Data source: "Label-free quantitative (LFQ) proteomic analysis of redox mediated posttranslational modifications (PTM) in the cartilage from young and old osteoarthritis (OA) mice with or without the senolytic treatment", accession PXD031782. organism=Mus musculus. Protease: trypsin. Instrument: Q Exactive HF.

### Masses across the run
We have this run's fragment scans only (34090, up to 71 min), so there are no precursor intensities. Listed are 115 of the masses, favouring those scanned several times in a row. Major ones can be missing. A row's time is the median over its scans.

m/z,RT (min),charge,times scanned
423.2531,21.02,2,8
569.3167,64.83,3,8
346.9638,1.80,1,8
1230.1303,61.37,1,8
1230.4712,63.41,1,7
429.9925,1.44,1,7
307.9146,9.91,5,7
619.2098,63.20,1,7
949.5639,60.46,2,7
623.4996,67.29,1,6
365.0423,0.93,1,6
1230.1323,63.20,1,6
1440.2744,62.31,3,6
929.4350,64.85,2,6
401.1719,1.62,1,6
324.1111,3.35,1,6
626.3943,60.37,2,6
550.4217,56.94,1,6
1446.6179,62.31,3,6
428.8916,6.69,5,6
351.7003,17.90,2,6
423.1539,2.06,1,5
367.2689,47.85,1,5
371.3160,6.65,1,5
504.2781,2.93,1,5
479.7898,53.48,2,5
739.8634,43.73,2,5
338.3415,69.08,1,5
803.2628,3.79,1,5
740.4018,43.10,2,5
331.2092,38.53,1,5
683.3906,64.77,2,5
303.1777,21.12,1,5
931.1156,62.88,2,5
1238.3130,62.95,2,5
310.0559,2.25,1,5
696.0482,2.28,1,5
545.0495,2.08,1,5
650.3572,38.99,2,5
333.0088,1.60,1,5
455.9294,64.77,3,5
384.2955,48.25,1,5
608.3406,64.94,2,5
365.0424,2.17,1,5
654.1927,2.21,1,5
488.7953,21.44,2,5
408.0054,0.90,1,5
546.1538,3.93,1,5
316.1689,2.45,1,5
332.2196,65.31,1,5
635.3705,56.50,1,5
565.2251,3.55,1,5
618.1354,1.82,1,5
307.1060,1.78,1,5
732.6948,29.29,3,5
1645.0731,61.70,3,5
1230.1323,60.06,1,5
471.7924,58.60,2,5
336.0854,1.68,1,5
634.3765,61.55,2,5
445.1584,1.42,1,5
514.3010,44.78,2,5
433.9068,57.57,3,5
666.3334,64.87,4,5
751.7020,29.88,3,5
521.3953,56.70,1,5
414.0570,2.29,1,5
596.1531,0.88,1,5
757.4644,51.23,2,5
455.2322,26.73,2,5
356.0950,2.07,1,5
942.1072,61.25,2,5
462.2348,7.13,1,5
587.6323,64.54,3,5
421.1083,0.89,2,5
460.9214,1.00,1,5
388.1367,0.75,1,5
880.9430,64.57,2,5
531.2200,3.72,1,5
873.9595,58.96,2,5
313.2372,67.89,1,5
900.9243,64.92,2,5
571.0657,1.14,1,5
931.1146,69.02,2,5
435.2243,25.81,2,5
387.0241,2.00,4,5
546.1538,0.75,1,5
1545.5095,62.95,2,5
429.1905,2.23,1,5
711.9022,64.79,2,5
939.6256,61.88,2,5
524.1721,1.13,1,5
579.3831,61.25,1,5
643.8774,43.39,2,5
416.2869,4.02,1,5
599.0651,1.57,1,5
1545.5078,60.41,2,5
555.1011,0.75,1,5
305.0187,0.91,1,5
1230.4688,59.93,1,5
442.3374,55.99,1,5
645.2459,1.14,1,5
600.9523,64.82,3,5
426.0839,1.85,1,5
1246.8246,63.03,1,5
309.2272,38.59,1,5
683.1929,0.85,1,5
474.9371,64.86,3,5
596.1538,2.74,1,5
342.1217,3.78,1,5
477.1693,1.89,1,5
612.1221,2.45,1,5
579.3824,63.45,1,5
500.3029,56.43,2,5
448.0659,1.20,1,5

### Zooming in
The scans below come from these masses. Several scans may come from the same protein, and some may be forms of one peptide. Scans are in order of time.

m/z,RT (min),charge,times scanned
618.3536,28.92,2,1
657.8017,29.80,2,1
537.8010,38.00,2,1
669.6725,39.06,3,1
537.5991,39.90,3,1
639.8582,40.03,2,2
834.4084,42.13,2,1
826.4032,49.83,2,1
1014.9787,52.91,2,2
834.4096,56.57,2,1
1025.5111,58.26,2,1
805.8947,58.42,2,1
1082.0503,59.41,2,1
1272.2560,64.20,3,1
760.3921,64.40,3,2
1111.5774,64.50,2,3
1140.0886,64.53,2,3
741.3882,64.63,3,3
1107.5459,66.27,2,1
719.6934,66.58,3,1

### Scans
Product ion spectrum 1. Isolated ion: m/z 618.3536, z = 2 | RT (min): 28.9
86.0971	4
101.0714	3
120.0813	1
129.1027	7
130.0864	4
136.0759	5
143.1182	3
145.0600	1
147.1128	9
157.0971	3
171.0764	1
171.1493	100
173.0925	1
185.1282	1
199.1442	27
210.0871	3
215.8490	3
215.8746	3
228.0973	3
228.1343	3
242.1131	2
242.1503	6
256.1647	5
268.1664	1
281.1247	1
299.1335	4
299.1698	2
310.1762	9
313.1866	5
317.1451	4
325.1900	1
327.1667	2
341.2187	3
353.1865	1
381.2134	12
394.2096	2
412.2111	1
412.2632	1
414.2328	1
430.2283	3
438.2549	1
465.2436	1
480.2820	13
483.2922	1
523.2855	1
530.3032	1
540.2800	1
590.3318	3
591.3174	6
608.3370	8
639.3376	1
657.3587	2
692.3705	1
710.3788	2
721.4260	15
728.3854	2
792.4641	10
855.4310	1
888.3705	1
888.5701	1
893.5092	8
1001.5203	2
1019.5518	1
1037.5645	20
What it could be:
  VVGSTALQVAYK (prob. 99%)
Peak assignments:
m/z 86.0971: immonium L/I
m/z 101.0714: immonium Q
m/z 129.1027: y1-H2O
m/z 130.0864: y1-NH3
m/z 136.0759: immonium Y
m/z 145.0600: internal-GS
m/z 147.1128: y1
m/z 157.0971: internal-VG
m/z 171.1493: a2
m/z 173.0925: internal-TA
m/z 185.1282: internal-AL
m/z 199.1442: b2
m/z 228.1343: internal-QV
m/z 242.1503: internal-LQ
m/z 256.1647: b3
m/z 299.1698: internal-QVA
m/z 310.1762: y2
m/z 313.1866: internal-ALQ
m/z 317.1451: internal-GSTA
m/z 325.1900: b4-H2O
m/z 341.2187: internal-LQV
m/z 381.2134: y3
m/z 414.2328: internal-TALQ
m/z 438.2549: y8-H2O++
m/z 480.2820: y4
m/z 591.3174: y5-NH3
m/z 608.3370: y5
m/z 721.4260: y6
m/z 792.4641: y7
m/z 893.5092: y8
m/z 1019.5518: y10-H2O
m/z 1037.5645: y10

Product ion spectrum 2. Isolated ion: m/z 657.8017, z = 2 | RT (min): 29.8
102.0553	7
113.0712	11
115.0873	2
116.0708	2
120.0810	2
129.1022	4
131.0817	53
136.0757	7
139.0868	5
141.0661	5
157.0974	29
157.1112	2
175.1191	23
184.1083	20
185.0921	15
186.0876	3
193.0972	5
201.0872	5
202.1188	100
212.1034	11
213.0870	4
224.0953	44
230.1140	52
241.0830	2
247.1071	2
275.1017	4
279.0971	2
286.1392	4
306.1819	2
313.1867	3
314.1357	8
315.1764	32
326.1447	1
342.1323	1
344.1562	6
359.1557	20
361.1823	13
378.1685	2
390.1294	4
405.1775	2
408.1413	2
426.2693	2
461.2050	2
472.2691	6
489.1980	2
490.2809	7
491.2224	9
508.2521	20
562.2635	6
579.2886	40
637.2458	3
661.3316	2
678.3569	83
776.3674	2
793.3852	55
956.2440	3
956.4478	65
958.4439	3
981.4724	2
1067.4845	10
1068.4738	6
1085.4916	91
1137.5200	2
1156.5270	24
What it could be:
  [Carbamidomethyl]-TAEYDVAFGER (prob. 80%)
  anything else (prob. 20%)
Peak assignments:
m/z 102.0553: immonium E
m/z 120.0810: immonium F
m/z 131.0817: a1
m/z 136.0757: immonium Y
m/z 175.1191: y1
m/z 201.0872: internal-AE
m/z 202.1188: a2
m/z 212.1034: b2-H2O
m/z 230.1140: b2
m/z 279.0971: internal-YD
m/z 286.1392: internal-DVA
m/z 344.1562: y3-NH3
m/z 359.1557: b3
m/z 361.1823: y3
m/z 378.1685: internal-YDV
m/z 390.1294: internal-EYD-H2O
m/z 405.1775: internal-AFGE
m/z 408.1413: internal-EYD
m/z 491.2224: y4-NH3
m/z 508.2521: y4
m/z 562.2635: y5-NH3
m/z 579.2886: y5
m/z 637.2458: b5
m/z 661.3316: y6-NH3
m/z 678.3569: y6
m/z 793.3852: y7
m/z 956.4478: y8
m/z 1067.4845: y9-H2O
m/z 1085.4916: y9
m/z 1156.5270: y10

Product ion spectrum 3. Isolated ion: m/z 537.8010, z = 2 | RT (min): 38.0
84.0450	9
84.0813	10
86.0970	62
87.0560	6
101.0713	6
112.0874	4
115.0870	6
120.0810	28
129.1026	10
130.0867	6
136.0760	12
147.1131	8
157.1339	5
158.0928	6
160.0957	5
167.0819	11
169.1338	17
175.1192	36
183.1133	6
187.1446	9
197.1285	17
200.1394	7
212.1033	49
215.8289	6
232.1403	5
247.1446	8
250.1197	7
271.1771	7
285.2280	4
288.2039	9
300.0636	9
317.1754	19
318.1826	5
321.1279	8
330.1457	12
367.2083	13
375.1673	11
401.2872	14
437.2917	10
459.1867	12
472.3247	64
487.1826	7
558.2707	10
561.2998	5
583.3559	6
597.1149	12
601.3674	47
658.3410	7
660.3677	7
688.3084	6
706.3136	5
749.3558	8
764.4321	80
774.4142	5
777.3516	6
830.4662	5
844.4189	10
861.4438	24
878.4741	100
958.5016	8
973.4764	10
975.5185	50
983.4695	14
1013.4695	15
What it could be:
  VPNYQ[Deamidated]ALLR (prob. 99%)
Peak assignments:
m/z 86.0970: immonium L/I
m/z 87.0560: immonium N
m/z 112.0874: immonium R-NH3
m/z 136.0760: immonium Y
m/z 158.0928: y1-NH3
m/z 169.1338: a2
m/z 175.1192: y1
m/z 197.1285: b2
m/z 212.1033: internal-PN
m/z 271.1771: y2-NH3
m/z 288.2039: y2
m/z 375.1673: internal-PNY
m/z 401.2872: y3
m/z 472.3247: y4
m/z 601.3674: y5
m/z 764.4321: y6
m/z 861.4438: y7-NH3
m/z 878.4741: y7
m/z 958.5016: y8-NH3
m/z 975.5185: y8

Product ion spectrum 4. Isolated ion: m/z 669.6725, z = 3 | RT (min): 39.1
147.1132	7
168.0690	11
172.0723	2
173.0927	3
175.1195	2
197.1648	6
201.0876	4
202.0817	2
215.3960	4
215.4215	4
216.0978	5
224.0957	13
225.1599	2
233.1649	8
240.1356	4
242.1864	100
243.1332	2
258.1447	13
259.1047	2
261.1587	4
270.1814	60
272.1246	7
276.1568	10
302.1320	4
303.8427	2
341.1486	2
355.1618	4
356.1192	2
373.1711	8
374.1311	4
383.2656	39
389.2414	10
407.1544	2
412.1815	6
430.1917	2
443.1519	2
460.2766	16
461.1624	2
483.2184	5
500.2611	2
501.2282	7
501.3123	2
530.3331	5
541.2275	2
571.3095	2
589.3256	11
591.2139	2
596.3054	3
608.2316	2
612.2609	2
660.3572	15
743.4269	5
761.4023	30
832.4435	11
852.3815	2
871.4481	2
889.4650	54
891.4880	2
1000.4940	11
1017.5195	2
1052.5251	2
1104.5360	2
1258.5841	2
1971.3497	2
What it could be:
  [Carbamidomethyl]-VLLFSDGNSQGATAEAIEK (prob. 75%)
  anything else (prob. 25%)
Peak assignments:
m/z 147.1132: y1
m/z 172.0723: internal-GN
m/z 173.0927: internal-AT
m/z 201.0876: internal-AE
m/z 202.0817: internal-NS
m/z 216.0978: internal-SQ
m/z 233.1649: internal-LF-CO
m/z 242.1864: a2
m/z 243.1332: internal-IE
m/z 258.1447: y2-H2O
m/z 259.1047: internal-GNS
m/z 261.1587: internal-LF
m/z 270.1814: b2
m/z 272.1246: internal-AEA
m/z 276.1568: y2
m/z 373.1711: internal-ATAE
m/z 374.1311: internal-SDGN
m/z 383.2656: b3
m/z 389.2414: y3
m/z 407.1544: internal-FSDG
m/z 460.2766: y4
m/z 500.2611: y10-H2O++
m/z 530.3331: b4
m/z 571.3095: y5-H2O
m/z 589.3256: y5
m/z 660.3572: y6
m/z 761.4023: y7
m/z 832.4435: y8
m/z 871.4481: y9-H2O
m/z 889.4650: y9
m/z 1000.4940: y10-NH3
m/z 1017.5195: y10
m/z 1258.5841: y13-NH3

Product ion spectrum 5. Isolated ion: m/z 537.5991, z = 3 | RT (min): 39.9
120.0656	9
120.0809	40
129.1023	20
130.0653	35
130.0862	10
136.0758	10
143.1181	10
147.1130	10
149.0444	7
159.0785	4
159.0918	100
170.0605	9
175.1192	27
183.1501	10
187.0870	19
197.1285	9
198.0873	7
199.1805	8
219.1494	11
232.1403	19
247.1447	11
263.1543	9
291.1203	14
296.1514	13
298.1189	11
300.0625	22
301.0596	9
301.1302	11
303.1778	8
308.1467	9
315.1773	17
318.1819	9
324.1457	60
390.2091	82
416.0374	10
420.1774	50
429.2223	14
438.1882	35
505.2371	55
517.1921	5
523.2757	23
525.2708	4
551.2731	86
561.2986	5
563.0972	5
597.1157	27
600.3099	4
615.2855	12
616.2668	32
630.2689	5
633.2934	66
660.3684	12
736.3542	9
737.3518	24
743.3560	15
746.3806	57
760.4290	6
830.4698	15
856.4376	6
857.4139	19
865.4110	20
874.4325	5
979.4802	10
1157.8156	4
What it could be:
  HWNIWQIQDSAGR (prob. 99%)
Peak assignments:
m/z 159.0918: immonium W
m/z 175.1192: y1
m/z 232.1403: y2
m/z 296.1514: a2
m/z 301.1302: internal-WN
m/z 303.1778: y3
m/z 308.1467: y6-H2O++
m/z 324.1457: b2
m/z 390.2091: y4
m/z 420.1774: b3-H2O
m/z 438.1882: b3
m/z 505.2371: y5
m/z 523.2757: a4
m/z 551.2731: b4
m/z 615.2855: y6-H2O
m/z 616.2668: y6-NH3
m/z 633.2934: y6
m/z 737.3518: b5
m/z 746.3806: y7
m/z 857.4139: y8-NH3
m/z 865.4110: b6
m/z 874.4325: y8

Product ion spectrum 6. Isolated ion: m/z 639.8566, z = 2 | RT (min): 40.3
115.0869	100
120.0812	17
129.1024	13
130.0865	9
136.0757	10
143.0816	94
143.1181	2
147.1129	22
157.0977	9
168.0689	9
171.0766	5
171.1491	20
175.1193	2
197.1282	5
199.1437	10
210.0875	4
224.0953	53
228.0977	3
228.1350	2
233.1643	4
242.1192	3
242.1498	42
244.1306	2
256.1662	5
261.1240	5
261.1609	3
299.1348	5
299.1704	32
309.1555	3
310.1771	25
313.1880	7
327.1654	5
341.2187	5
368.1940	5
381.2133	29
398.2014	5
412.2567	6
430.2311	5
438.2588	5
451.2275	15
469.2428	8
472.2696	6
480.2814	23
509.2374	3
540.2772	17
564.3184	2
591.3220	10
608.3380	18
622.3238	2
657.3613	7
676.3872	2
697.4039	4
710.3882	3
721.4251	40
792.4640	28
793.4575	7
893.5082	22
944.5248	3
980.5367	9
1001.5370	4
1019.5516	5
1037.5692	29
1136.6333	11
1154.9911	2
Compared with scan 1, the neutral mass is about 43.01 Da heavier. Recurring here: scan 1's y2, y3, y4, y5, y6, y7, y8 and y10. Moved by the same mass: that scan's b2 to 242.1498, b3 to 299.1704.
What it could be:
  [Carbamyl]-VVGSTALQVAYK (prob. 90%)
Peak assignments:
m/z 115.0869: a1
m/z 129.1024: y1-H2O
m/z 130.0865: y1-NH3
m/z 136.0757: immonium Y
m/z 143.0816: b1
m/z 147.1129: y1
m/z 157.0977: internal-VG
m/z 228.1350: internal-QV
m/z 242.1498: b2
m/z 244.1306: internal-VGS
m/z 299.1704: b3
m/z 310.1771: y2
m/z 313.1880: internal-ALQ
m/z 341.2187: internal-LQV
m/z 368.1940: b4-H2O
m/z 381.2133: y3
m/z 412.2567: internal-ALQV
m/z 469.2428: b5-H2O
m/z 480.2814: y4
m/z 540.2772: b6-H2O
m/z 608.3380: y5
m/z 721.4251: y6
m/z 792.4640: y7
m/z 893.5082: y8
m/z 980.5367: y9
m/z 1019.5516: y10-H2O
m/z 1037.5692: y10
m/z 1136.6333: y11

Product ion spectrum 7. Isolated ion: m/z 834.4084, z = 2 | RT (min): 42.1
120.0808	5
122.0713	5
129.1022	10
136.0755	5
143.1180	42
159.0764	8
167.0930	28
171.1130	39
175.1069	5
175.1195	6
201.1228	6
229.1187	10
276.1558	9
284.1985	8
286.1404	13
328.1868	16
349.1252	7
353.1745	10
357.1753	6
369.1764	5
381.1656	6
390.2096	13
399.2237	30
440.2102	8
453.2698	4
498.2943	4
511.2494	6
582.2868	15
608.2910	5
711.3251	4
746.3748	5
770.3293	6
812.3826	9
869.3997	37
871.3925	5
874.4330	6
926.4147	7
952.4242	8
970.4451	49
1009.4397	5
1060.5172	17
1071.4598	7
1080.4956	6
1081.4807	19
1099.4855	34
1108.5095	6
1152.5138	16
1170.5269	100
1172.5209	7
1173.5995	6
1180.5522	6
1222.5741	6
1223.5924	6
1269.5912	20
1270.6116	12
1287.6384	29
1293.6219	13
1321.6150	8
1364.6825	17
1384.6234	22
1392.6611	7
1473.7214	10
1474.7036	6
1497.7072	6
Relative to scan 5, the neutral mass is about 57.03 Da heavier. Shared peaks include scan 5's y1, y4, y7 and y8. Moved by the same mass: scan 5's b2 to 381.1656, b4 to 608.2910.
What it could be:
  H[Carbamidomethyl]WNIWQIQDSAGR (prob. 55%)
  [Carbamidomethyl]-HWNIWQIQDSAGR (prob. 30%)
These differ only in where the modification sits.
Peak assignments for the leading candidate:
m/z 167.0930: a1
m/z 175.1195: y1
m/z 353.1745: a2
m/z 381.1656: b2
m/z 390.2096: y4
m/z 582.2868: b8++
m/z 608.2910: b4
m/z 746.3748: y7
m/z 874.4330: y8
m/z 1060.5172: y9
m/z 1173.5995: y10
m/z 1270.6116: y11-NH3
m/z 1287.6384: y11
m/z 1473.7214: y12

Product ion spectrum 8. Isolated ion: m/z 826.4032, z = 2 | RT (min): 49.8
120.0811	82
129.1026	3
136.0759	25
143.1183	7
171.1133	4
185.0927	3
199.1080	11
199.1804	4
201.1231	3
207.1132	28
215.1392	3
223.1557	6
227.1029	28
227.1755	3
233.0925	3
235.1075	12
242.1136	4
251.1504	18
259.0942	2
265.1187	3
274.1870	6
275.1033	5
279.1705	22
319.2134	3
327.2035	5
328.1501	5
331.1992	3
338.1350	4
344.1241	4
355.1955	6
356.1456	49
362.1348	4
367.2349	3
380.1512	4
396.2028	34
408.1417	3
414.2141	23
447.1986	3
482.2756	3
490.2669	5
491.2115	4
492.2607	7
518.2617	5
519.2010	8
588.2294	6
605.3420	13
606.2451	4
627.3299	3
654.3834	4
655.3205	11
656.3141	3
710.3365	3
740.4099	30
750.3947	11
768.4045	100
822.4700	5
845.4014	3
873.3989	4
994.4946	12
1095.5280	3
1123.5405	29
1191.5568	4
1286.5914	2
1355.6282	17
What it could be:
  HLYPSGLPEEYSFL (prob. 99%)
Peak assignments:
m/z 120.0811: immonium F
m/z 136.0759: immonium Y
m/z 143.1183: internal-GL-CO
m/z 171.1133: internal-GL
m/z 185.0927: internal-PS
m/z 199.1080: internal-PE-CO
m/z 207.1132: internal-SF-CO
m/z 223.1557: a2
m/z 227.1029: internal-PE
m/z 235.1075: internal-SF
m/z 242.1136: internal-PSG
m/z 251.1504: b2
m/z 259.0942: internal-EE
m/z 279.1705: y2
m/z 338.1350: internal-PEE-H2O
m/z 355.1955: internal-PSGL
m/z 356.1456: internal-PEE
m/z 396.2028: b3-H2O
m/z 414.2141: b3
m/z 606.2451: internal-PEEYS
m/z 627.3299: a6
m/z 655.3205: b6
m/z 740.4099: a7
m/z 750.3947: b7-H2O
m/z 768.4045: b7
m/z 994.4946: b9
m/z 1123.5405: b10
m/z 1355.6282: b12-H2O

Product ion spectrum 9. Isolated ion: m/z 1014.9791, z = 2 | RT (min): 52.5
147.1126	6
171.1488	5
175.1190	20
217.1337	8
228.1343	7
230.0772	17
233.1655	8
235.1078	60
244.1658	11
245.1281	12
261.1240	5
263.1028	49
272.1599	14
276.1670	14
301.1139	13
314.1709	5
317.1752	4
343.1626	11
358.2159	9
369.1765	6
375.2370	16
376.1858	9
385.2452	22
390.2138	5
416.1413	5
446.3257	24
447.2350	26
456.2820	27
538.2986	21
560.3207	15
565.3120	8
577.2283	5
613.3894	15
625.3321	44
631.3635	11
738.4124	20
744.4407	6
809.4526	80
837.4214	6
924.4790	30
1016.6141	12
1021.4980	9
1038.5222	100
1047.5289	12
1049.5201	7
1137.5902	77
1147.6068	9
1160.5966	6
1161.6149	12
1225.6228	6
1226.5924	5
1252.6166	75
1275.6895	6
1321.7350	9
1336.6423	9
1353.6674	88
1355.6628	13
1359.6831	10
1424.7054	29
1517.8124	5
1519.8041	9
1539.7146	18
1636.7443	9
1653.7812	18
What it could be:
  DFINDATDVNDALSYVTR (prob. 99%)
Peak assignments:
m/z 175.1190: y1
m/z 228.1343: internal-IN
m/z 230.0772: internal-ND
m/z 235.1078: a2
m/z 263.1028: b2
m/z 272.1599: internal-ALS
m/z 276.1670: y2
m/z 301.1139: internal-NDA
m/z 343.1626: internal-IND
m/z 375.2370: y3
m/z 376.1858: b3
m/z 538.2986: y4
m/z 625.3321: y5
m/z 738.4124: y6
m/z 809.4526: y7
m/z 924.4790: y8
m/z 1021.4980: y9-NH3
m/z 1038.5222: y9
m/z 1137.5902: y10
m/z 1252.6166: y11
m/z 1336.6423: y12-NH3
m/z 1353.6674: y12
m/z 1424.7054: y13
m/z 1653.7812: y15

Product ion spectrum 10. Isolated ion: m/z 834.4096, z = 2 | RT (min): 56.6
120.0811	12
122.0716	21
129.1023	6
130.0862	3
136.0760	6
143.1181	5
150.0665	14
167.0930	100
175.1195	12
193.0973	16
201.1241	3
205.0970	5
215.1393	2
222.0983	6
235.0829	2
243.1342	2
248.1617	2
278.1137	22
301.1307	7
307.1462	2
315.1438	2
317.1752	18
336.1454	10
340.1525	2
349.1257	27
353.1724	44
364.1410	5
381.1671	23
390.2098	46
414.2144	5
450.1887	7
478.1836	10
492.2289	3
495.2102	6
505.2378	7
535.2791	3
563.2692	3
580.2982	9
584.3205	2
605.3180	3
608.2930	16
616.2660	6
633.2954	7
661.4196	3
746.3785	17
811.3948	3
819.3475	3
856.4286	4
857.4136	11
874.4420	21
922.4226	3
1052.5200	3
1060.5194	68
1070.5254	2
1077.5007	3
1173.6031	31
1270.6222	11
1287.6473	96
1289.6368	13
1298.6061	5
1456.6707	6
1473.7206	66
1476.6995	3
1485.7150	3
Compared with scan 5, this peptide measures about 57.03 Da heavier. The peaks in common include scan 5's y1, y4, y5, y6, y7 and y8. Shifted by that mass: scan 5's b2 to 381.1671, b3 to 495.2102, b4 to 608.2930, b6 to 922.4226.
What it could be:
  H[Carbamidomethyl]WNIWQIQDSAGR (prob. 55%)
  [Carbamidomethyl]-HWNIWQIQDSAGR (prob. 35%)
These differ only in where the modification sits.
Peak assignments for the leading candidate:
m/z 167.0930: a1
m/z 175.1195: y1
m/z 301.1307: internal-WN
m/z 315.1438: internal-WQ
m/z 353.1724: a2
m/z 381.1671: b2
m/z 390.2098: y4
m/z 414.2144: internal-WNI
m/z 478.1836: b3-NH3
m/z 495.2102: b3
m/z 505.2378: y5
m/z 580.2982: a4
m/z 608.2930: b4
m/z 616.2660: y6-NH3
m/z 633.2954: y6
m/z 746.3785: y7
m/z 856.4286: y8-H2O
m/z 857.4136: y8-NH3
m/z 874.4420: y8
m/z 922.4226: b6
m/z 1060.5194: y9
m/z 1173.6031: y10
m/z 1270.6222: y11-NH3
m/z 1287.6473: y11
m/z 1473.7206: y12

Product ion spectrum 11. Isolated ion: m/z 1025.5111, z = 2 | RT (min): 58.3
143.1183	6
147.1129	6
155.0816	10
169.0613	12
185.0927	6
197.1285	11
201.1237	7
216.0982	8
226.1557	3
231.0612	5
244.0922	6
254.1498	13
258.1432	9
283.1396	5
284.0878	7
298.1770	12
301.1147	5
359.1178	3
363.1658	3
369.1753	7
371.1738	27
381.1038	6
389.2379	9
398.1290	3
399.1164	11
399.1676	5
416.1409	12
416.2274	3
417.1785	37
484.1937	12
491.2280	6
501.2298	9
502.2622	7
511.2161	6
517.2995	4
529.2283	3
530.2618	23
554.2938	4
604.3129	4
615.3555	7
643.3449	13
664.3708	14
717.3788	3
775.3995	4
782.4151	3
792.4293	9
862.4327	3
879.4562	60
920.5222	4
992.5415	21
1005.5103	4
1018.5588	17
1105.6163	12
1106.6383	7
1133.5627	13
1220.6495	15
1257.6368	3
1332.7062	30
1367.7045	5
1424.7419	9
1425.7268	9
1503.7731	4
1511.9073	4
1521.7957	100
What it could be:
  GQDDLPGFDLISQFQIEK (prob. 99%)
Peak assignments:
m/z 147.1129: y1
m/z 155.0816: internal-PG
m/z 169.0613: b2-NH3
m/z 201.1237: internal-IS
m/z 216.0982: internal-SQ
m/z 231.0612: internal-DD
m/z 244.0922: internal-QD
m/z 258.1432: y2-H2O
m/z 284.0878: b3-NH3
m/z 301.1147: b3
m/z 359.1178: internal-QDD
m/z 363.1658: internal-SQF
m/z 389.2379: y3
m/z 398.1290: b4-H2O
m/z 399.1164: b4-NH3
m/z 416.1409: b4
m/z 417.1785: internal-PGFD
m/z 491.2280: internal-SQFQ
m/z 501.2298: a5
m/z 511.2161: b5-H2O
m/z 517.2995: y4
m/z 529.2283: b5
m/z 530.2618: internal-PGFDL
m/z 643.3449: internal-PGFDLI
m/z 664.3708: y5
m/z 775.3995: y6-NH3
m/z 792.4293: y6
m/z 862.4327: y7-NH3
m/z 879.4562: y7
m/z 992.5415: y8
m/z 1105.6163: y9
m/z 1220.6495: y10
m/z 1367.7045: y11
m/z 1424.7419: y12
m/z 1503.7731: y13-H2O
m/z 1521.7957: y13

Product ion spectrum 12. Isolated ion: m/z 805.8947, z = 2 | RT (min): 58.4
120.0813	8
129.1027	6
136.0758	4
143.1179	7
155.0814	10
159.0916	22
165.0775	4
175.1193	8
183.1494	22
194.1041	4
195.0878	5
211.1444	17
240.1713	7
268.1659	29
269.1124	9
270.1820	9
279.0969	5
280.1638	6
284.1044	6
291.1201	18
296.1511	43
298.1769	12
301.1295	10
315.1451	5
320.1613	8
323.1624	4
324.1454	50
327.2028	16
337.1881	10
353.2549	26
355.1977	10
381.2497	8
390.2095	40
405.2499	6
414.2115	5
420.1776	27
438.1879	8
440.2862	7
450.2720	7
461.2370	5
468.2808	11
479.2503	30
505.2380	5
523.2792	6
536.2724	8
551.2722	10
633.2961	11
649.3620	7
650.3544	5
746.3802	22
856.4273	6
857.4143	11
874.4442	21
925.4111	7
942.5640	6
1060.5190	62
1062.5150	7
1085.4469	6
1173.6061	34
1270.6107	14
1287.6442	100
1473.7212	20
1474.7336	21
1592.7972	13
The same neutral mass as scan 5, at another charge, but 19 min later. The peaks in common include scan 5's b3, b4, y1, y4, y5, y6, y7 and y8.
What it could be:
  HWNIWQIQDSAGR (prob. 99%)
Peak assignments:
m/z 159.0916: immonium W
m/z 175.1193: y1
m/z 296.1511: a2
m/z 301.1295: internal-WN
m/z 315.1451: internal-WQ
m/z 324.1454: b2
m/z 390.2095: y4
m/z 414.2115: internal-WNI
m/z 420.1776: b3-H2O
m/z 438.1879: b3
m/z 505.2380: y5
m/z 523.2792: a4
m/z 551.2722: b4
m/z 633.2961: y6
m/z 746.3802: y7
m/z 856.4273: y8-H2O
m/z 857.4143: y8-NH3
m/z 874.4442: y8
m/z 1060.5190: y9
m/z 1173.6061: y10
m/z 1270.6107: y11-NH3
m/z 1287.6442: y11
m/z 1473.7212: y12
m/z 1474.7336: y12 iso1

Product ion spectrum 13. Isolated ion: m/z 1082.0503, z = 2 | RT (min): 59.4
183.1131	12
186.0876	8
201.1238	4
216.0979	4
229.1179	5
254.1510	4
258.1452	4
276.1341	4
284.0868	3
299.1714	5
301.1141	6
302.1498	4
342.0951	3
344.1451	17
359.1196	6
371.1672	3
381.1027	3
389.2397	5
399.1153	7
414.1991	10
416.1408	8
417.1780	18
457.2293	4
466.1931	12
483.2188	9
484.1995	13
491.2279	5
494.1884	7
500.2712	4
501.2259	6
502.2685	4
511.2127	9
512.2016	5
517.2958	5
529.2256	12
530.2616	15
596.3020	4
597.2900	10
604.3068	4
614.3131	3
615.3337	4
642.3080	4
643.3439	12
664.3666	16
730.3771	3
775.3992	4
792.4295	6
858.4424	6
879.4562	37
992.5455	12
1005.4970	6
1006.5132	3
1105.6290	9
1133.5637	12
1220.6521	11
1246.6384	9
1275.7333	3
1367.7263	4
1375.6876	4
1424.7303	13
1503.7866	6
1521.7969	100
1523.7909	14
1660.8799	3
Relative to scan 11, this peptide measures about 113.08 Da heavier. Recurring here: that scan's y6, y7, y8, y9, y10, y11, y12 and y13. Moved by the same mass: scan 11's b3 to 414.1991 (b4 here), b4 to 529.2256 (b5 here), b5 to 642.3080 (b6 here).
What it could be:
  IGQDDLPGFDLISQFQIEK (prob. 99%)
Peak assignments:
m/z 183.1131: internal-IS-H2O
m/z 186.0876: internal-GQ
m/z 201.1238: internal-IS
m/z 216.0979: internal-SQ
m/z 229.1179: internal-DL
m/z 258.1452: y2-H2O
m/z 276.1341: internal-QF
m/z 299.1714: b3
m/z 301.1141: internal-GQD
m/z 302.1498: internal-PGF
m/z 344.1451: internal-DDL
m/z 359.1196: internal-QDD
m/z 389.2397: y3
m/z 414.1991: b4
m/z 416.1408: internal-GQDD
m/z 417.1780: internal-PGFD
m/z 491.2279: internal-SQFQ
m/z 500.2712: y4-NH3
m/z 511.2127: b5-H2O
m/z 512.2016: b5-NH3
m/z 517.2958: y4
m/z 529.2256: b5
m/z 530.2616: internal-PGFDL
m/z 614.3131: a6
m/z 642.3080: b6
m/z 643.3439: internal-PGFDLI
m/z 664.3666: y5
m/z 775.3992: y6-NH3
m/z 792.4295: y6
m/z 879.4562: y7
m/z 992.5455: y8
m/z 1105.6290: y9
m/z 1220.6521: y10
m/z 1367.7263: y11
m/z 1424.7303: y12
m/z 1503.7866: y13-H2O
m/z 1521.7969: y13

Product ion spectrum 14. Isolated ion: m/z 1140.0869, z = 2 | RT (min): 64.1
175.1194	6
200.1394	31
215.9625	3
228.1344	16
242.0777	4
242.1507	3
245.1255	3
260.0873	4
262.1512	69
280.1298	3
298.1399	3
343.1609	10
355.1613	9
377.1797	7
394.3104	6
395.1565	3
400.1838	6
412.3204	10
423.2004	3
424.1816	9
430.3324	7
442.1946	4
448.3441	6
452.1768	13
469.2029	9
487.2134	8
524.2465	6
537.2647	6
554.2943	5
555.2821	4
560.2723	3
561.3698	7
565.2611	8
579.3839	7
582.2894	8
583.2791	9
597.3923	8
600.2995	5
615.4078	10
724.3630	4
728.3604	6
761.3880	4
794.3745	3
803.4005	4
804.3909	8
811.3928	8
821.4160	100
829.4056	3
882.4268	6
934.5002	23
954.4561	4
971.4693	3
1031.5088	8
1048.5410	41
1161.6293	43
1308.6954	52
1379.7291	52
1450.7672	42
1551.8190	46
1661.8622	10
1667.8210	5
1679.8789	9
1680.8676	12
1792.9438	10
What it could be:
  [Carbamidomethyl]-GLDGSLQTAAFLNLPSLFDSR (prob. 55%)
  anything else (prob. 45%)
Peak assignments:
m/z 175.1194: y1
m/z 200.1394: a2
m/z 228.1344: b2
m/z 242.0777: internal-DGS-H2O
m/z 242.1507: internal-LQ
m/z 245.1255: y2-NH3
m/z 260.0873: internal-DGS
m/z 262.1512: y2
m/z 343.1609: b3
m/z 377.1797: y3
m/z 400.1838: b4
m/z 469.2029: b5-H2O
m/z 487.2134: b5
m/z 524.2465: y4
m/z 560.2723: internal-PSLFD
m/z 582.2894: b6-H2O
m/z 600.2995: b6
m/z 724.3630: y6
m/z 728.3604: b7
m/z 803.4005: y7-H2O
m/z 804.3909: y7-NH3
m/z 811.3928: b8-H2O
m/z 821.4160: y7
m/z 829.4056: b8
m/z 882.4268: b9-H2O
m/z 934.5002: y8
m/z 954.4561: b10-NH3
m/z 971.4693: b10
m/z 1031.5088: y9-NH3
m/z 1048.5410: y9
m/z 1161.6293: y10
m/z 1308.6954: y11
m/z 1379.7291: y12
m/z 1450.7672: y13
m/z 1551.8190: y14
m/z 1661.8622: y15-H2O
m/z 1679.8789: y15
m/z 1792.9438: y16

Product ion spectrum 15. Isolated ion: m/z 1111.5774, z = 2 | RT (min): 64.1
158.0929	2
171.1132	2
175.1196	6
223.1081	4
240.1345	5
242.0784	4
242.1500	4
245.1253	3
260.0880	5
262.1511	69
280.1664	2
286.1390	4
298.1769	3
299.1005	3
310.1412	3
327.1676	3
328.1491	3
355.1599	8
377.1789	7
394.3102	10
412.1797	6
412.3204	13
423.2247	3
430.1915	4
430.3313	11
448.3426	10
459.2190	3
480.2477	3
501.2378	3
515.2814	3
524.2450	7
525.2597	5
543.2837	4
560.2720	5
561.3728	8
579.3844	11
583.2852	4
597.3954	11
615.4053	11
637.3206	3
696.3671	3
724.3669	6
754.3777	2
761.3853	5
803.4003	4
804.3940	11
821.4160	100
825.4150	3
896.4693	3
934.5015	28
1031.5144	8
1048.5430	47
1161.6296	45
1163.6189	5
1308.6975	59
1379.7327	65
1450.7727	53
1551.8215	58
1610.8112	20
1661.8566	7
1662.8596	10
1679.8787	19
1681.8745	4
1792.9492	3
What it could be:
  GLDGSLQTAAFLNLPSLFDSR (prob. 99%)
Peak assignments:
m/z 158.0929: y1-NH3
m/z 171.1132: b2
m/z 175.1196: y1
m/z 242.0784: internal-DGS-H2O
m/z 242.1500: internal-LQ
m/z 245.1253: y2-NH3
m/z 260.0880: internal-DGS
m/z 262.1511: y2
m/z 280.1664: internal-LPS-H2O
m/z 286.1390: b3
m/z 298.1769: internal-LPS
m/z 377.1789: y3
m/z 412.1797: b5-H2O
m/z 430.1915: b5
m/z 515.2814: a6
m/z 524.2450: y4
m/z 543.2837: b6
m/z 560.2720: internal-PSLFD
m/z 724.3669: y6
m/z 754.3777: b8-H2O
m/z 803.4003: y7-H2O
m/z 804.3940: y7-NH3
m/z 821.4160: y7
m/z 825.4150: b9-H2O
m/z 934.5015: y8
m/z 1031.5144: y9-NH3
m/z 1048.5430: y9
m/z 1161.6296: y10
m/z 1308.6975: y11
m/z 1379.7327: y12
m/z 1450.7727: y13
m/z 1551.8215: y14
m/z 1661.8566: y15-H2O
m/z 1662.8596: y15-NH3
m/z 1679.8787: y15
m/z 1681.8745: b17-NH3
m/z 1792.9492: y16

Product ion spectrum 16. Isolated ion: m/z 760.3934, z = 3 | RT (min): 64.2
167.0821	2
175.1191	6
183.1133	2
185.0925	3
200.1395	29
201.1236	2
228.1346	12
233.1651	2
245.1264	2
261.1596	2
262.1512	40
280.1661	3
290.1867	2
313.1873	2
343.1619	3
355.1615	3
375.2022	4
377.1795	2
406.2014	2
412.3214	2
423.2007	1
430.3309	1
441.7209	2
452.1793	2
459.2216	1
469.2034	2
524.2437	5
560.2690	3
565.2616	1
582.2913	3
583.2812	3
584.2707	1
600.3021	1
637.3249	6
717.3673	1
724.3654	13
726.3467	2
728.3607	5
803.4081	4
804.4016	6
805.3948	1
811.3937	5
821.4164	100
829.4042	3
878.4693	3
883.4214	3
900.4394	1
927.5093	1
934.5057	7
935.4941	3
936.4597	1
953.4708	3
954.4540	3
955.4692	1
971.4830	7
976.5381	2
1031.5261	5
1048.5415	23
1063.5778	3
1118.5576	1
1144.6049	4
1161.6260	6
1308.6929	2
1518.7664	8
Compared with scan 15, the neutral mass is about 57.02 Da heavier. The peaks in common include scan 15's y3, y4, y6, y7, y8, y9, y10 and y11. Moved by the same mass: scan 15's b2 to 228.1346, b3 to 343.1619, b6 to 600.3021.
What it could be:
  [Carbamidomethyl]-GLDGSLQTAAFLNLPSLFDSR (prob. 70%)
  anything else (prob. 30%)
Peak assignments:
m/z 167.0821: internal-PS-H2O
m/z 175.1191: y1
m/z 183.1133: internal-SL-H2O
m/z 185.0925: internal-PS
m/z 200.1395: a2
m/z 201.1236: internal-SL
m/z 228.1346: b2
m/z 233.1651: internal-FL-CO
m/z 245.1264: y2-NH3
m/z 261.1596: internal-FL
m/z 262.1512: y2
m/z 343.1619: b3
m/z 375.2022: internal-FLN
m/z 377.1795: y3
m/z 469.2034: b5-H2O
m/z 524.2437: y4
m/z 560.2690: internal-PSLFD
m/z 582.2913: b6-H2O
m/z 600.3021: b6
m/z 637.3249: y5
m/z 717.3673: y13-NH3++
m/z 724.3654: y6
m/z 728.3607: b7
m/z 803.4081: y7-H2O
m/z 804.4016: y7-NH3
m/z 811.3937: b8-H2O
m/z 821.4164: y7
m/z 829.4042: b8
m/z 883.4214: b9-NH3
m/z 900.4394: b9
m/z 934.5057: y8
m/z 953.4708: b10-H2O
m/z 954.4540: b10-NH3
m/z 971.4830: b10
m/z 1031.5261: y9-NH3
m/z 1048.5415: y9
m/z 1118.5576: b11
m/z 1144.6049: y10-NH3
m/z 1161.6260: y10
m/z 1308.6929: y11

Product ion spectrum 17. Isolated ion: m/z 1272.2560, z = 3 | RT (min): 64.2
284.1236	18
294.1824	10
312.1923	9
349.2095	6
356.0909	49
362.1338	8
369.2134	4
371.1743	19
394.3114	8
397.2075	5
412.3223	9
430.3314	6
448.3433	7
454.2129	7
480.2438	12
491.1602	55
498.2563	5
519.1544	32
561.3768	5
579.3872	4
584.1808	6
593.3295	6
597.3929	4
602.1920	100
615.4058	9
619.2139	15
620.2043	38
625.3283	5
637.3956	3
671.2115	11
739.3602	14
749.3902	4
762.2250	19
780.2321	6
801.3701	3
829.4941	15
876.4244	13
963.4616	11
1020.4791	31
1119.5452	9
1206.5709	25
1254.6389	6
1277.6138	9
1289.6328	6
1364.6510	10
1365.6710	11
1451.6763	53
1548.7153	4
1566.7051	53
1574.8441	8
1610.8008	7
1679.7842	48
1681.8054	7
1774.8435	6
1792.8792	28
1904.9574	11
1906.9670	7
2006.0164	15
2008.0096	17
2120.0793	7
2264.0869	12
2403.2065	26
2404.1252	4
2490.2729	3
What it could be:
  C[Pyro-carbamidomethyl]PDYTC[Carbamidomethyl]PITFSSPADITILLDSSASVGSHNFETTK (prob. 70%)
  anything else (prob. 30%)
Peak assignments:
m/z 284.1236: internal-PAD
m/z 294.1824: internal-PIT-H2O
m/z 312.1923: internal-PIT
m/z 349.2095: y3
m/z 356.0909: b3
m/z 371.1743: internal-C[Carbamidomethyl]PI
m/z 397.2075: internal-PADI
m/z 491.1602: a4
m/z 498.2563: internal-PADIT
m/z 519.1544: b4
m/z 602.1920: b5-H2O
m/z 620.2043: b5
m/z 625.3283: y5
m/z 739.3602: y6
m/z 762.2250: b6-H2O
m/z 780.2321: b6
m/z 876.4244: y7
m/z 963.4616: y8
m/z 1020.4791: y9
m/z 1119.5452: y10
m/z 1206.5709: y11
m/z 1277.6138: y12
m/z 1364.6510: y13
m/z 1451.6763: y14
m/z 1548.7153: y15-H2O
m/z 1566.7051: y15
m/z 1679.7842: y16
m/z 1774.8435: y17-H2O
m/z 1792.8792: y17
m/z 2120.0793: y20
m/z 2403.2065: y23
m/z 2490.2729: y24

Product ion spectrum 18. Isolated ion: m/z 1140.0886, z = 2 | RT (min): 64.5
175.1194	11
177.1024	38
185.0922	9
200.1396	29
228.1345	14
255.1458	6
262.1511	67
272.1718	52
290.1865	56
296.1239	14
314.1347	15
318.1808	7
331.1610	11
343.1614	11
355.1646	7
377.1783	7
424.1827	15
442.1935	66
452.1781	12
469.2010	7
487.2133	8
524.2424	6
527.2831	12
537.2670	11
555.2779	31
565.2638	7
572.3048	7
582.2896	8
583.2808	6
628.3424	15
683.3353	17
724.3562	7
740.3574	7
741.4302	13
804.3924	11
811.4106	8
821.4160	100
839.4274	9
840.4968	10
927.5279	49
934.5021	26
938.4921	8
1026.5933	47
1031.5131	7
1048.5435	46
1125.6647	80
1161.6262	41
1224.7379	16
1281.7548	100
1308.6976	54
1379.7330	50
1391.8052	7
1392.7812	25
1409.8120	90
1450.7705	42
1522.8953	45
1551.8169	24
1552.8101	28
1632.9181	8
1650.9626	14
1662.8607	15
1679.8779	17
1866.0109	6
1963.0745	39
Against scan 15, the neutral mass is about 57.02 Da heavier. Shared peaks include that scan's y8, y9, y10, y11, y12, y13, y14 and y15. Shifted by that mass: that scan's b2 to 228.1345, b3 to 343.1614, b5 to 487.2133.
What it could be:
  [Carbamidomethyl]-GLDGSLQTAAFLNLPSLFDSR (prob. 55%)
  anything else (prob. 45%)
Peak assignments:
m/z 175.1194: y1
m/z 200.1396: a2
m/z 228.1345: b2
m/z 262.1511: y2
m/z 343.1614: b3
m/z 377.1783: y3
m/z 469.2010: b5-H2O
m/z 487.2133: b5
m/z 524.2424: y4
m/z 582.2896: b6-H2O
m/z 724.3562: y6
m/z 804.3924: y7-NH3
m/z 821.4160: y7
m/z 934.5021: y8
m/z 1031.5131: y9-NH3
m/z 1048.5435: y9
m/z 1161.6262: y10
m/z 1308.6976: y11
m/z 1379.7330: y12
m/z 1450.7705: y13
m/z 1551.8169: y14
m/z 1552.8101: y14 iso1
m/z 1662.8607: y15-NH3
m/z 1679.8779: y15

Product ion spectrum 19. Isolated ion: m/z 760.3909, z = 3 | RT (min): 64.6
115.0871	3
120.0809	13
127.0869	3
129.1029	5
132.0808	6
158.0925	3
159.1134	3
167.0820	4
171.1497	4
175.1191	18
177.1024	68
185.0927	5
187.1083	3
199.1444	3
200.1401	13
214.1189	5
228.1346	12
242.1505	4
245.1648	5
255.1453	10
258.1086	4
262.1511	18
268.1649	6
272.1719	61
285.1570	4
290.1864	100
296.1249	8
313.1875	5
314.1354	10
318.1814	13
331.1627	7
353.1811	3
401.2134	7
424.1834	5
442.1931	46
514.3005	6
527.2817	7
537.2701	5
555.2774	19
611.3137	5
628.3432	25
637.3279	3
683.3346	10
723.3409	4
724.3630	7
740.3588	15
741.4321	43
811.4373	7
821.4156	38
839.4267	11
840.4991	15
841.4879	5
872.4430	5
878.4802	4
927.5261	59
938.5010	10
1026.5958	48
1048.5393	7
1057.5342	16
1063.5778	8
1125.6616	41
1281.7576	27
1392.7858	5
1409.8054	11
What it could be:
  [Carbamidomethyl]-GLDGSLQTAAFLNLPSLFDSR (prob. 40%)
  anything else (prob. 60%)
Peak assignments:
m/z 120.0809: immonium F
m/z 158.0925: y1-NH3
m/z 175.1191: y1
m/z 200.1401: a2
m/z 228.1346: b2
m/z 262.1511: y2
m/z 637.3279: y5
m/z 724.3630: y6
m/z 821.4156: y7
m/z 1048.5393: y9

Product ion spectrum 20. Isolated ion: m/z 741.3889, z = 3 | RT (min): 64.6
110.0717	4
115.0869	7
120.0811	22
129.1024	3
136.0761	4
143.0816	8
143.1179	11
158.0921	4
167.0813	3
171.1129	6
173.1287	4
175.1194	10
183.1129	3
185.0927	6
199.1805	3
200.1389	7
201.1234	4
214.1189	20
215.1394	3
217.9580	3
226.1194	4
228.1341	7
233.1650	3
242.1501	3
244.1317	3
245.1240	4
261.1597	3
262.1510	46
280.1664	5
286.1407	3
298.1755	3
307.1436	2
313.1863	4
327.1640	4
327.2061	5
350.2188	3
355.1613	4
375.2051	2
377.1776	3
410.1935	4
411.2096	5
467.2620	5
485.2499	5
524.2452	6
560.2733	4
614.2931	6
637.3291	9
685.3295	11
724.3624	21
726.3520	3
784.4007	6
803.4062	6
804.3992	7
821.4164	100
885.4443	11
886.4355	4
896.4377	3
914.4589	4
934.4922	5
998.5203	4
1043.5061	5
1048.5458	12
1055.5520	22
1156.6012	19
Same neutral mass as scan 15, at another charge and at about the same time. Recurring here: that scan's y1, y2, y3, y4, y6, y7, y8 and y9.
What it could be:
  GLDGSLQTAAFLNLPSLFDSR (prob. 99%)
Peak assignments:
m/z 115.0869: internal-AA-CO
m/z 120.0811: immonium F
m/z 143.0816: internal-AA
m/z 143.1179: a2
m/z 158.0921: y1-NH3
m/z 167.0813: internal-PS-H2O
m/z 171.1129: b2
m/z 173.1287: internal-SL-CO
m/z 175.1194: y1
m/z 183.1129: internal-SL-H2O
m/z 185.0927: internal-PS
m/z 200.1389: internal-LN-CO
m/z 201.1234: internal-SL
m/z 228.1341: internal-LN
m/z 233.1650: internal-FL-CO
m/z 242.1501: internal-LQ
m/z 245.1240: y2-NH3
m/z 261.1597: internal-FL
m/z 262.1510: y2
m/z 280.1664: internal-LPS-H2O
m/z 286.1407: b3
m/z 298.1755: internal-LPS
m/z 375.2051: internal-FLN
m/z 377.1776: y3
m/z 411.2096: y7++
m/z 524.2452: y4
m/z 560.2733: internal-PSLFD
m/z 637.3291: y5
m/z 724.3624: y6
m/z 803.4062: y7-H2O
m/z 804.3992: y7-NH3
m/z 821.4164: y7
m/z 896.4377: b10-H2O
m/z 914.4589: b10
m/z 934.4922: y8
m/z 1043.5061: b11-H2O
m/z 1048.5458: y9
m/z 1156.6012: b12-H2O

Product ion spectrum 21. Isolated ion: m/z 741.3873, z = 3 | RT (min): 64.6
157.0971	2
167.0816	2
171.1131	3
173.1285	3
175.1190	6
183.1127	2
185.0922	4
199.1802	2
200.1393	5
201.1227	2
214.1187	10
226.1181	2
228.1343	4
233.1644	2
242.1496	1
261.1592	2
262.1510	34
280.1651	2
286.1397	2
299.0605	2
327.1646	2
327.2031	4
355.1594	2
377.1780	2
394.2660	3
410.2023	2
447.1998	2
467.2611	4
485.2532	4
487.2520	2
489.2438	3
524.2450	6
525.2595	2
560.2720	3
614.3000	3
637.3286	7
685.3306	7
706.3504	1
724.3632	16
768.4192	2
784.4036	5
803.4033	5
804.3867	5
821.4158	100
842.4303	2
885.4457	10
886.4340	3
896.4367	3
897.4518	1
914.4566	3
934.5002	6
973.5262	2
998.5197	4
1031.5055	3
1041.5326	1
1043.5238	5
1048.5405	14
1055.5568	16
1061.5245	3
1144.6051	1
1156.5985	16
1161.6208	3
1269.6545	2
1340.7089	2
The same neutral mass as scan 15, in a different charge state. The peaks in common include scan 15's y2, y3, y4, y6, y7, y8, y9 and y10.
What it could be:
  GLDGSLQTAAFLNLPSLFDSR (prob. 99%)
Peak assignments:
m/z 157.0971: internal-PS-CO
m/z 167.0816: internal-PS-H2O
m/z 171.1131: b2
m/z 173.1285: internal-SL-CO
m/z 175.1190: y1
m/z 183.1127: internal-SL-H2O
m/z 185.0922: internal-PS
m/z 200.1393: internal-LN-CO
m/z 201.1227: internal-SL
m/z 228.1343: internal-LN
m/z 233.1644: internal-FL-CO
m/z 242.1496: internal-LQ
m/z 261.1592: internal-FL
m/z 262.1510: y2
m/z 286.1397: b3
m/z 377.1780: y3
m/z 524.2450: y4
m/z 560.2720: internal-PSLFD
m/z 637.3286: y5
m/z 706.3504: y6-H2O
m/z 724.3632: y6
m/z 803.4033: y7-H2O
m/z 804.3867: y7-NH3
m/z 821.4158: y7
m/z 914.4566: b10
m/z 934.5002: y8
m/z 1043.5238: b11-H2O
m/z 1048.5405: y9
m/z 1061.5245: b11
m/z 1144.6051: y10-NH3
m/z 1156.5985: b12-H2O
m/z 1161.6208: y10

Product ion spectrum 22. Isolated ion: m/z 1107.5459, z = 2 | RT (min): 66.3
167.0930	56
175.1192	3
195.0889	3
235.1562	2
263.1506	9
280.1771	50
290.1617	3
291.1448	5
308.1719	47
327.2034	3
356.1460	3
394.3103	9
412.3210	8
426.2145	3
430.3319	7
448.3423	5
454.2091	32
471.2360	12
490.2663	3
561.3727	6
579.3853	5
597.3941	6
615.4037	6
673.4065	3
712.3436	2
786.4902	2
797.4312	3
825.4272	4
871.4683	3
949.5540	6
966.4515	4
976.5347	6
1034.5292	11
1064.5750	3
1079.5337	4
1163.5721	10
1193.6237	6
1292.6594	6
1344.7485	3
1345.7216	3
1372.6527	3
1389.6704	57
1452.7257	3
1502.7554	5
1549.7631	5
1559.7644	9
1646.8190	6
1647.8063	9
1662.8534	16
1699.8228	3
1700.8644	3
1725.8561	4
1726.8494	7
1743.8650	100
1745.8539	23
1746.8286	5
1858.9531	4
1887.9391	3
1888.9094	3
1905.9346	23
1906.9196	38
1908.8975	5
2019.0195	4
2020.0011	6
What it could be:
  [Carbamidomethyl]-HLYPSGLPEEYSFLTTFR (prob. 75%)
  H[Carbamidomethyl]LYPSGLPEEYSFLTTFR (prob. 10%)
These differ only in where the modification sits.
Peak assignments for the leading candidate:
m/z 167.0930: a1
m/z 175.1192: y1
m/z 195.0889: b1
m/z 280.1771: a2
m/z 290.1617: b2-H2O
m/z 308.1719: b2
m/z 356.1460: internal-PEE
m/z 471.2360: b3
m/z 712.3436: b6
m/z 797.4312: a7
m/z 825.4272: b7
m/z 871.4683: y7
m/z 1034.5292: y8
m/z 1163.5721: y9
m/z 1372.6527: y11-NH3
m/z 1389.6704: y11
m/z 1502.7554: y12
m/z 1559.7644: y13
m/z 1646.8190: y14
m/z 1725.8561: y15-H2O
m/z 1726.8494: y15-NH3
m/z 1743.8650: y15
m/z 1888.9094: y16-H2O
m/z 1906.9196: y16
m/z 2020.0011: y17

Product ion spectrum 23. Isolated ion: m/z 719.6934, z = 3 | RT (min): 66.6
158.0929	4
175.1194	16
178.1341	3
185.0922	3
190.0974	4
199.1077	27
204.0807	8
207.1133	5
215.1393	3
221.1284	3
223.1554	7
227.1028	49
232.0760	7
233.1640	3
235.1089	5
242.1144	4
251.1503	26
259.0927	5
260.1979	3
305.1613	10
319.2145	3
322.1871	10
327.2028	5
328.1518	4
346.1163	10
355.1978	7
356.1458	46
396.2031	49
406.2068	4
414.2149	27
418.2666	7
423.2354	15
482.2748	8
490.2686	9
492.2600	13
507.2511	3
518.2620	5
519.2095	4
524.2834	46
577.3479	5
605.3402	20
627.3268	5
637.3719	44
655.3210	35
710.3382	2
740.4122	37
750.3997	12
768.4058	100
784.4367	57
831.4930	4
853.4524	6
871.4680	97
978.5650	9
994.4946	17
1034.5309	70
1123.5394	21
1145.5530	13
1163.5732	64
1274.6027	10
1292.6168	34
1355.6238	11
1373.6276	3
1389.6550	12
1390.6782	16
Compared with scan 8, the neutral mass is about 505.27 Da heavier. Shared peaks include that scan's b2, b3, b6, b7, b9 and b10. Shifted by that mass: that scan's y2 to 784.4367 (y6 here).
What it could be:
  HLYPSGLPEEYSFLTTFR (prob. 99%)
Peak assignments:
m/z 158.0929: y1-NH3
m/z 175.1194: y1
m/z 185.0922: internal-PS
m/z 199.1077: internal-PE-CO
m/z 207.1133: internal-SF-CO
m/z 215.1393: internal-LT
m/z 223.1554: a2
m/z 227.1028: internal-PE
m/z 235.1089: internal-SF
m/z 242.1144: internal-PSG
m/z 251.1503: b2
m/z 259.0927: internal-EE
m/z 305.1613: y2-NH3
m/z 322.1871: y2
m/z 355.1978: internal-PSGL
m/z 356.1458: internal-PEE
m/z 396.2031: b3-H2O
m/z 406.2068: y3-NH3
m/z 414.2149: b3
m/z 423.2354: y3
m/z 507.2511: y4-NH3
m/z 519.2095: internal-PEEY
m/z 524.2834: y4
m/z 627.3268: a6
m/z 637.3719: y5
m/z 655.3210: b6
m/z 740.4122: a7
m/z 750.3997: b7-H2O
m/z 768.4058: b7
m/z 784.4367: y6
m/z 853.4524: y7-H2O
m/z 871.4680: y7
m/z 994.4946: b9
m/z 1034.5309: y8
m/z 1123.5394: b10
m/z 1145.5530: y9-H2O
m/z 1163.5732: y9
m/z 1274.6027: y10-H2O
m/z 1292.6168: y10
m/z 1355.6238: b12-H2O
m/z 1373.6276: b12

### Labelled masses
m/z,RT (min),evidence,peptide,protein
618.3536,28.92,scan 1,VVGSTALQVAYK,Col9a1
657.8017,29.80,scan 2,[Carbamidomethyl]-TAEYDVAFGER (uncertain),"Col6a1, if the peptide is right"
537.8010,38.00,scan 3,VPNYQ[Deamidated]ALLR,Col6a1
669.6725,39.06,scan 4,[Carbamidomethyl]-VLLFSDGNSQGATAEAIEK (uncertain),"Col6a1, if the peptide is right"
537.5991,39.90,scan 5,HWNIWQIQDSAGR,Col9a1
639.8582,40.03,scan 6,[Carbamyl]-VVGSTALQVAYK,Col9a1
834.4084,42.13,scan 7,H[Carbamidomethyl]WNIWQIQDSAGR (site uncertain),Col9a1
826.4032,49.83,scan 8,HLYPSGLPEEYSFL,Col9a1
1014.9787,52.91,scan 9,DFINDATDVNDALSYVTR,Col6a1
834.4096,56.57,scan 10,H[Carbamidomethyl]WNIWQIQDSAGR (site uncertain),Col9a1
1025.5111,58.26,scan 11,GQDDLPGFDLISQFQIEK,Col9a1
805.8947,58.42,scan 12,HWNIWQIQDSAGR,Col9a1
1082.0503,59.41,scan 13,IGQDDLPGFDLISQFQIEK,Col9a1
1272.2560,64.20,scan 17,C[Pyro-carbamidomethyl]PDYTC[Carbamidomethyl]PITFSSPADITILLDSSASVGSHNFETTK (uncertain),"Col6a1, if the peptide is right"
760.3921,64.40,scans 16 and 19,[Carbamidomethyl]-GLDGSLQTAAFLNLPSLFDSR (uncertain),"Col9a1, if the peptide is right"
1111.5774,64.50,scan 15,GLDGSLQTAAFLNLPSLFDSR,Col9a1
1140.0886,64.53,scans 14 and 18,[Carbamidomethyl]-GLDGSLQTAAFLNLPSLFDSR (uncertain),"Col9a1, if the peptide is right"
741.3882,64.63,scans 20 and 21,GLDGSLQTAAFLNLPSLFDSR,Col9a1
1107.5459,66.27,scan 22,[Carbamidomethyl]-HLYPSGLPEEYSFLTTFR (site uncertain),Col9a1
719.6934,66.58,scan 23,HLYPSGLPEEYSFLTTFR,Col9a1

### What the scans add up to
- Scans 1, 5, 6, 7, 8, 10, 11, 12, 13, 15, 20, 21, 22 and 23: 7 peptides of Collagen alpha-1(IX) chain (Col9a1, Q05722). These scans cover residues 49-67, 77-88, 101-118, 127-139 and 159-179 of its 921 residues. Scans 14, 16, 18 and 19 may belong here too.
- Scans 3 and 9: 2 peptides of Collagen alpha-1(VI) chain (Col6a1, Q04857). These scans cover residues 905-922 and 1003-1011 of its 1025 residues. Scans 2, 4 and 17 may belong here too.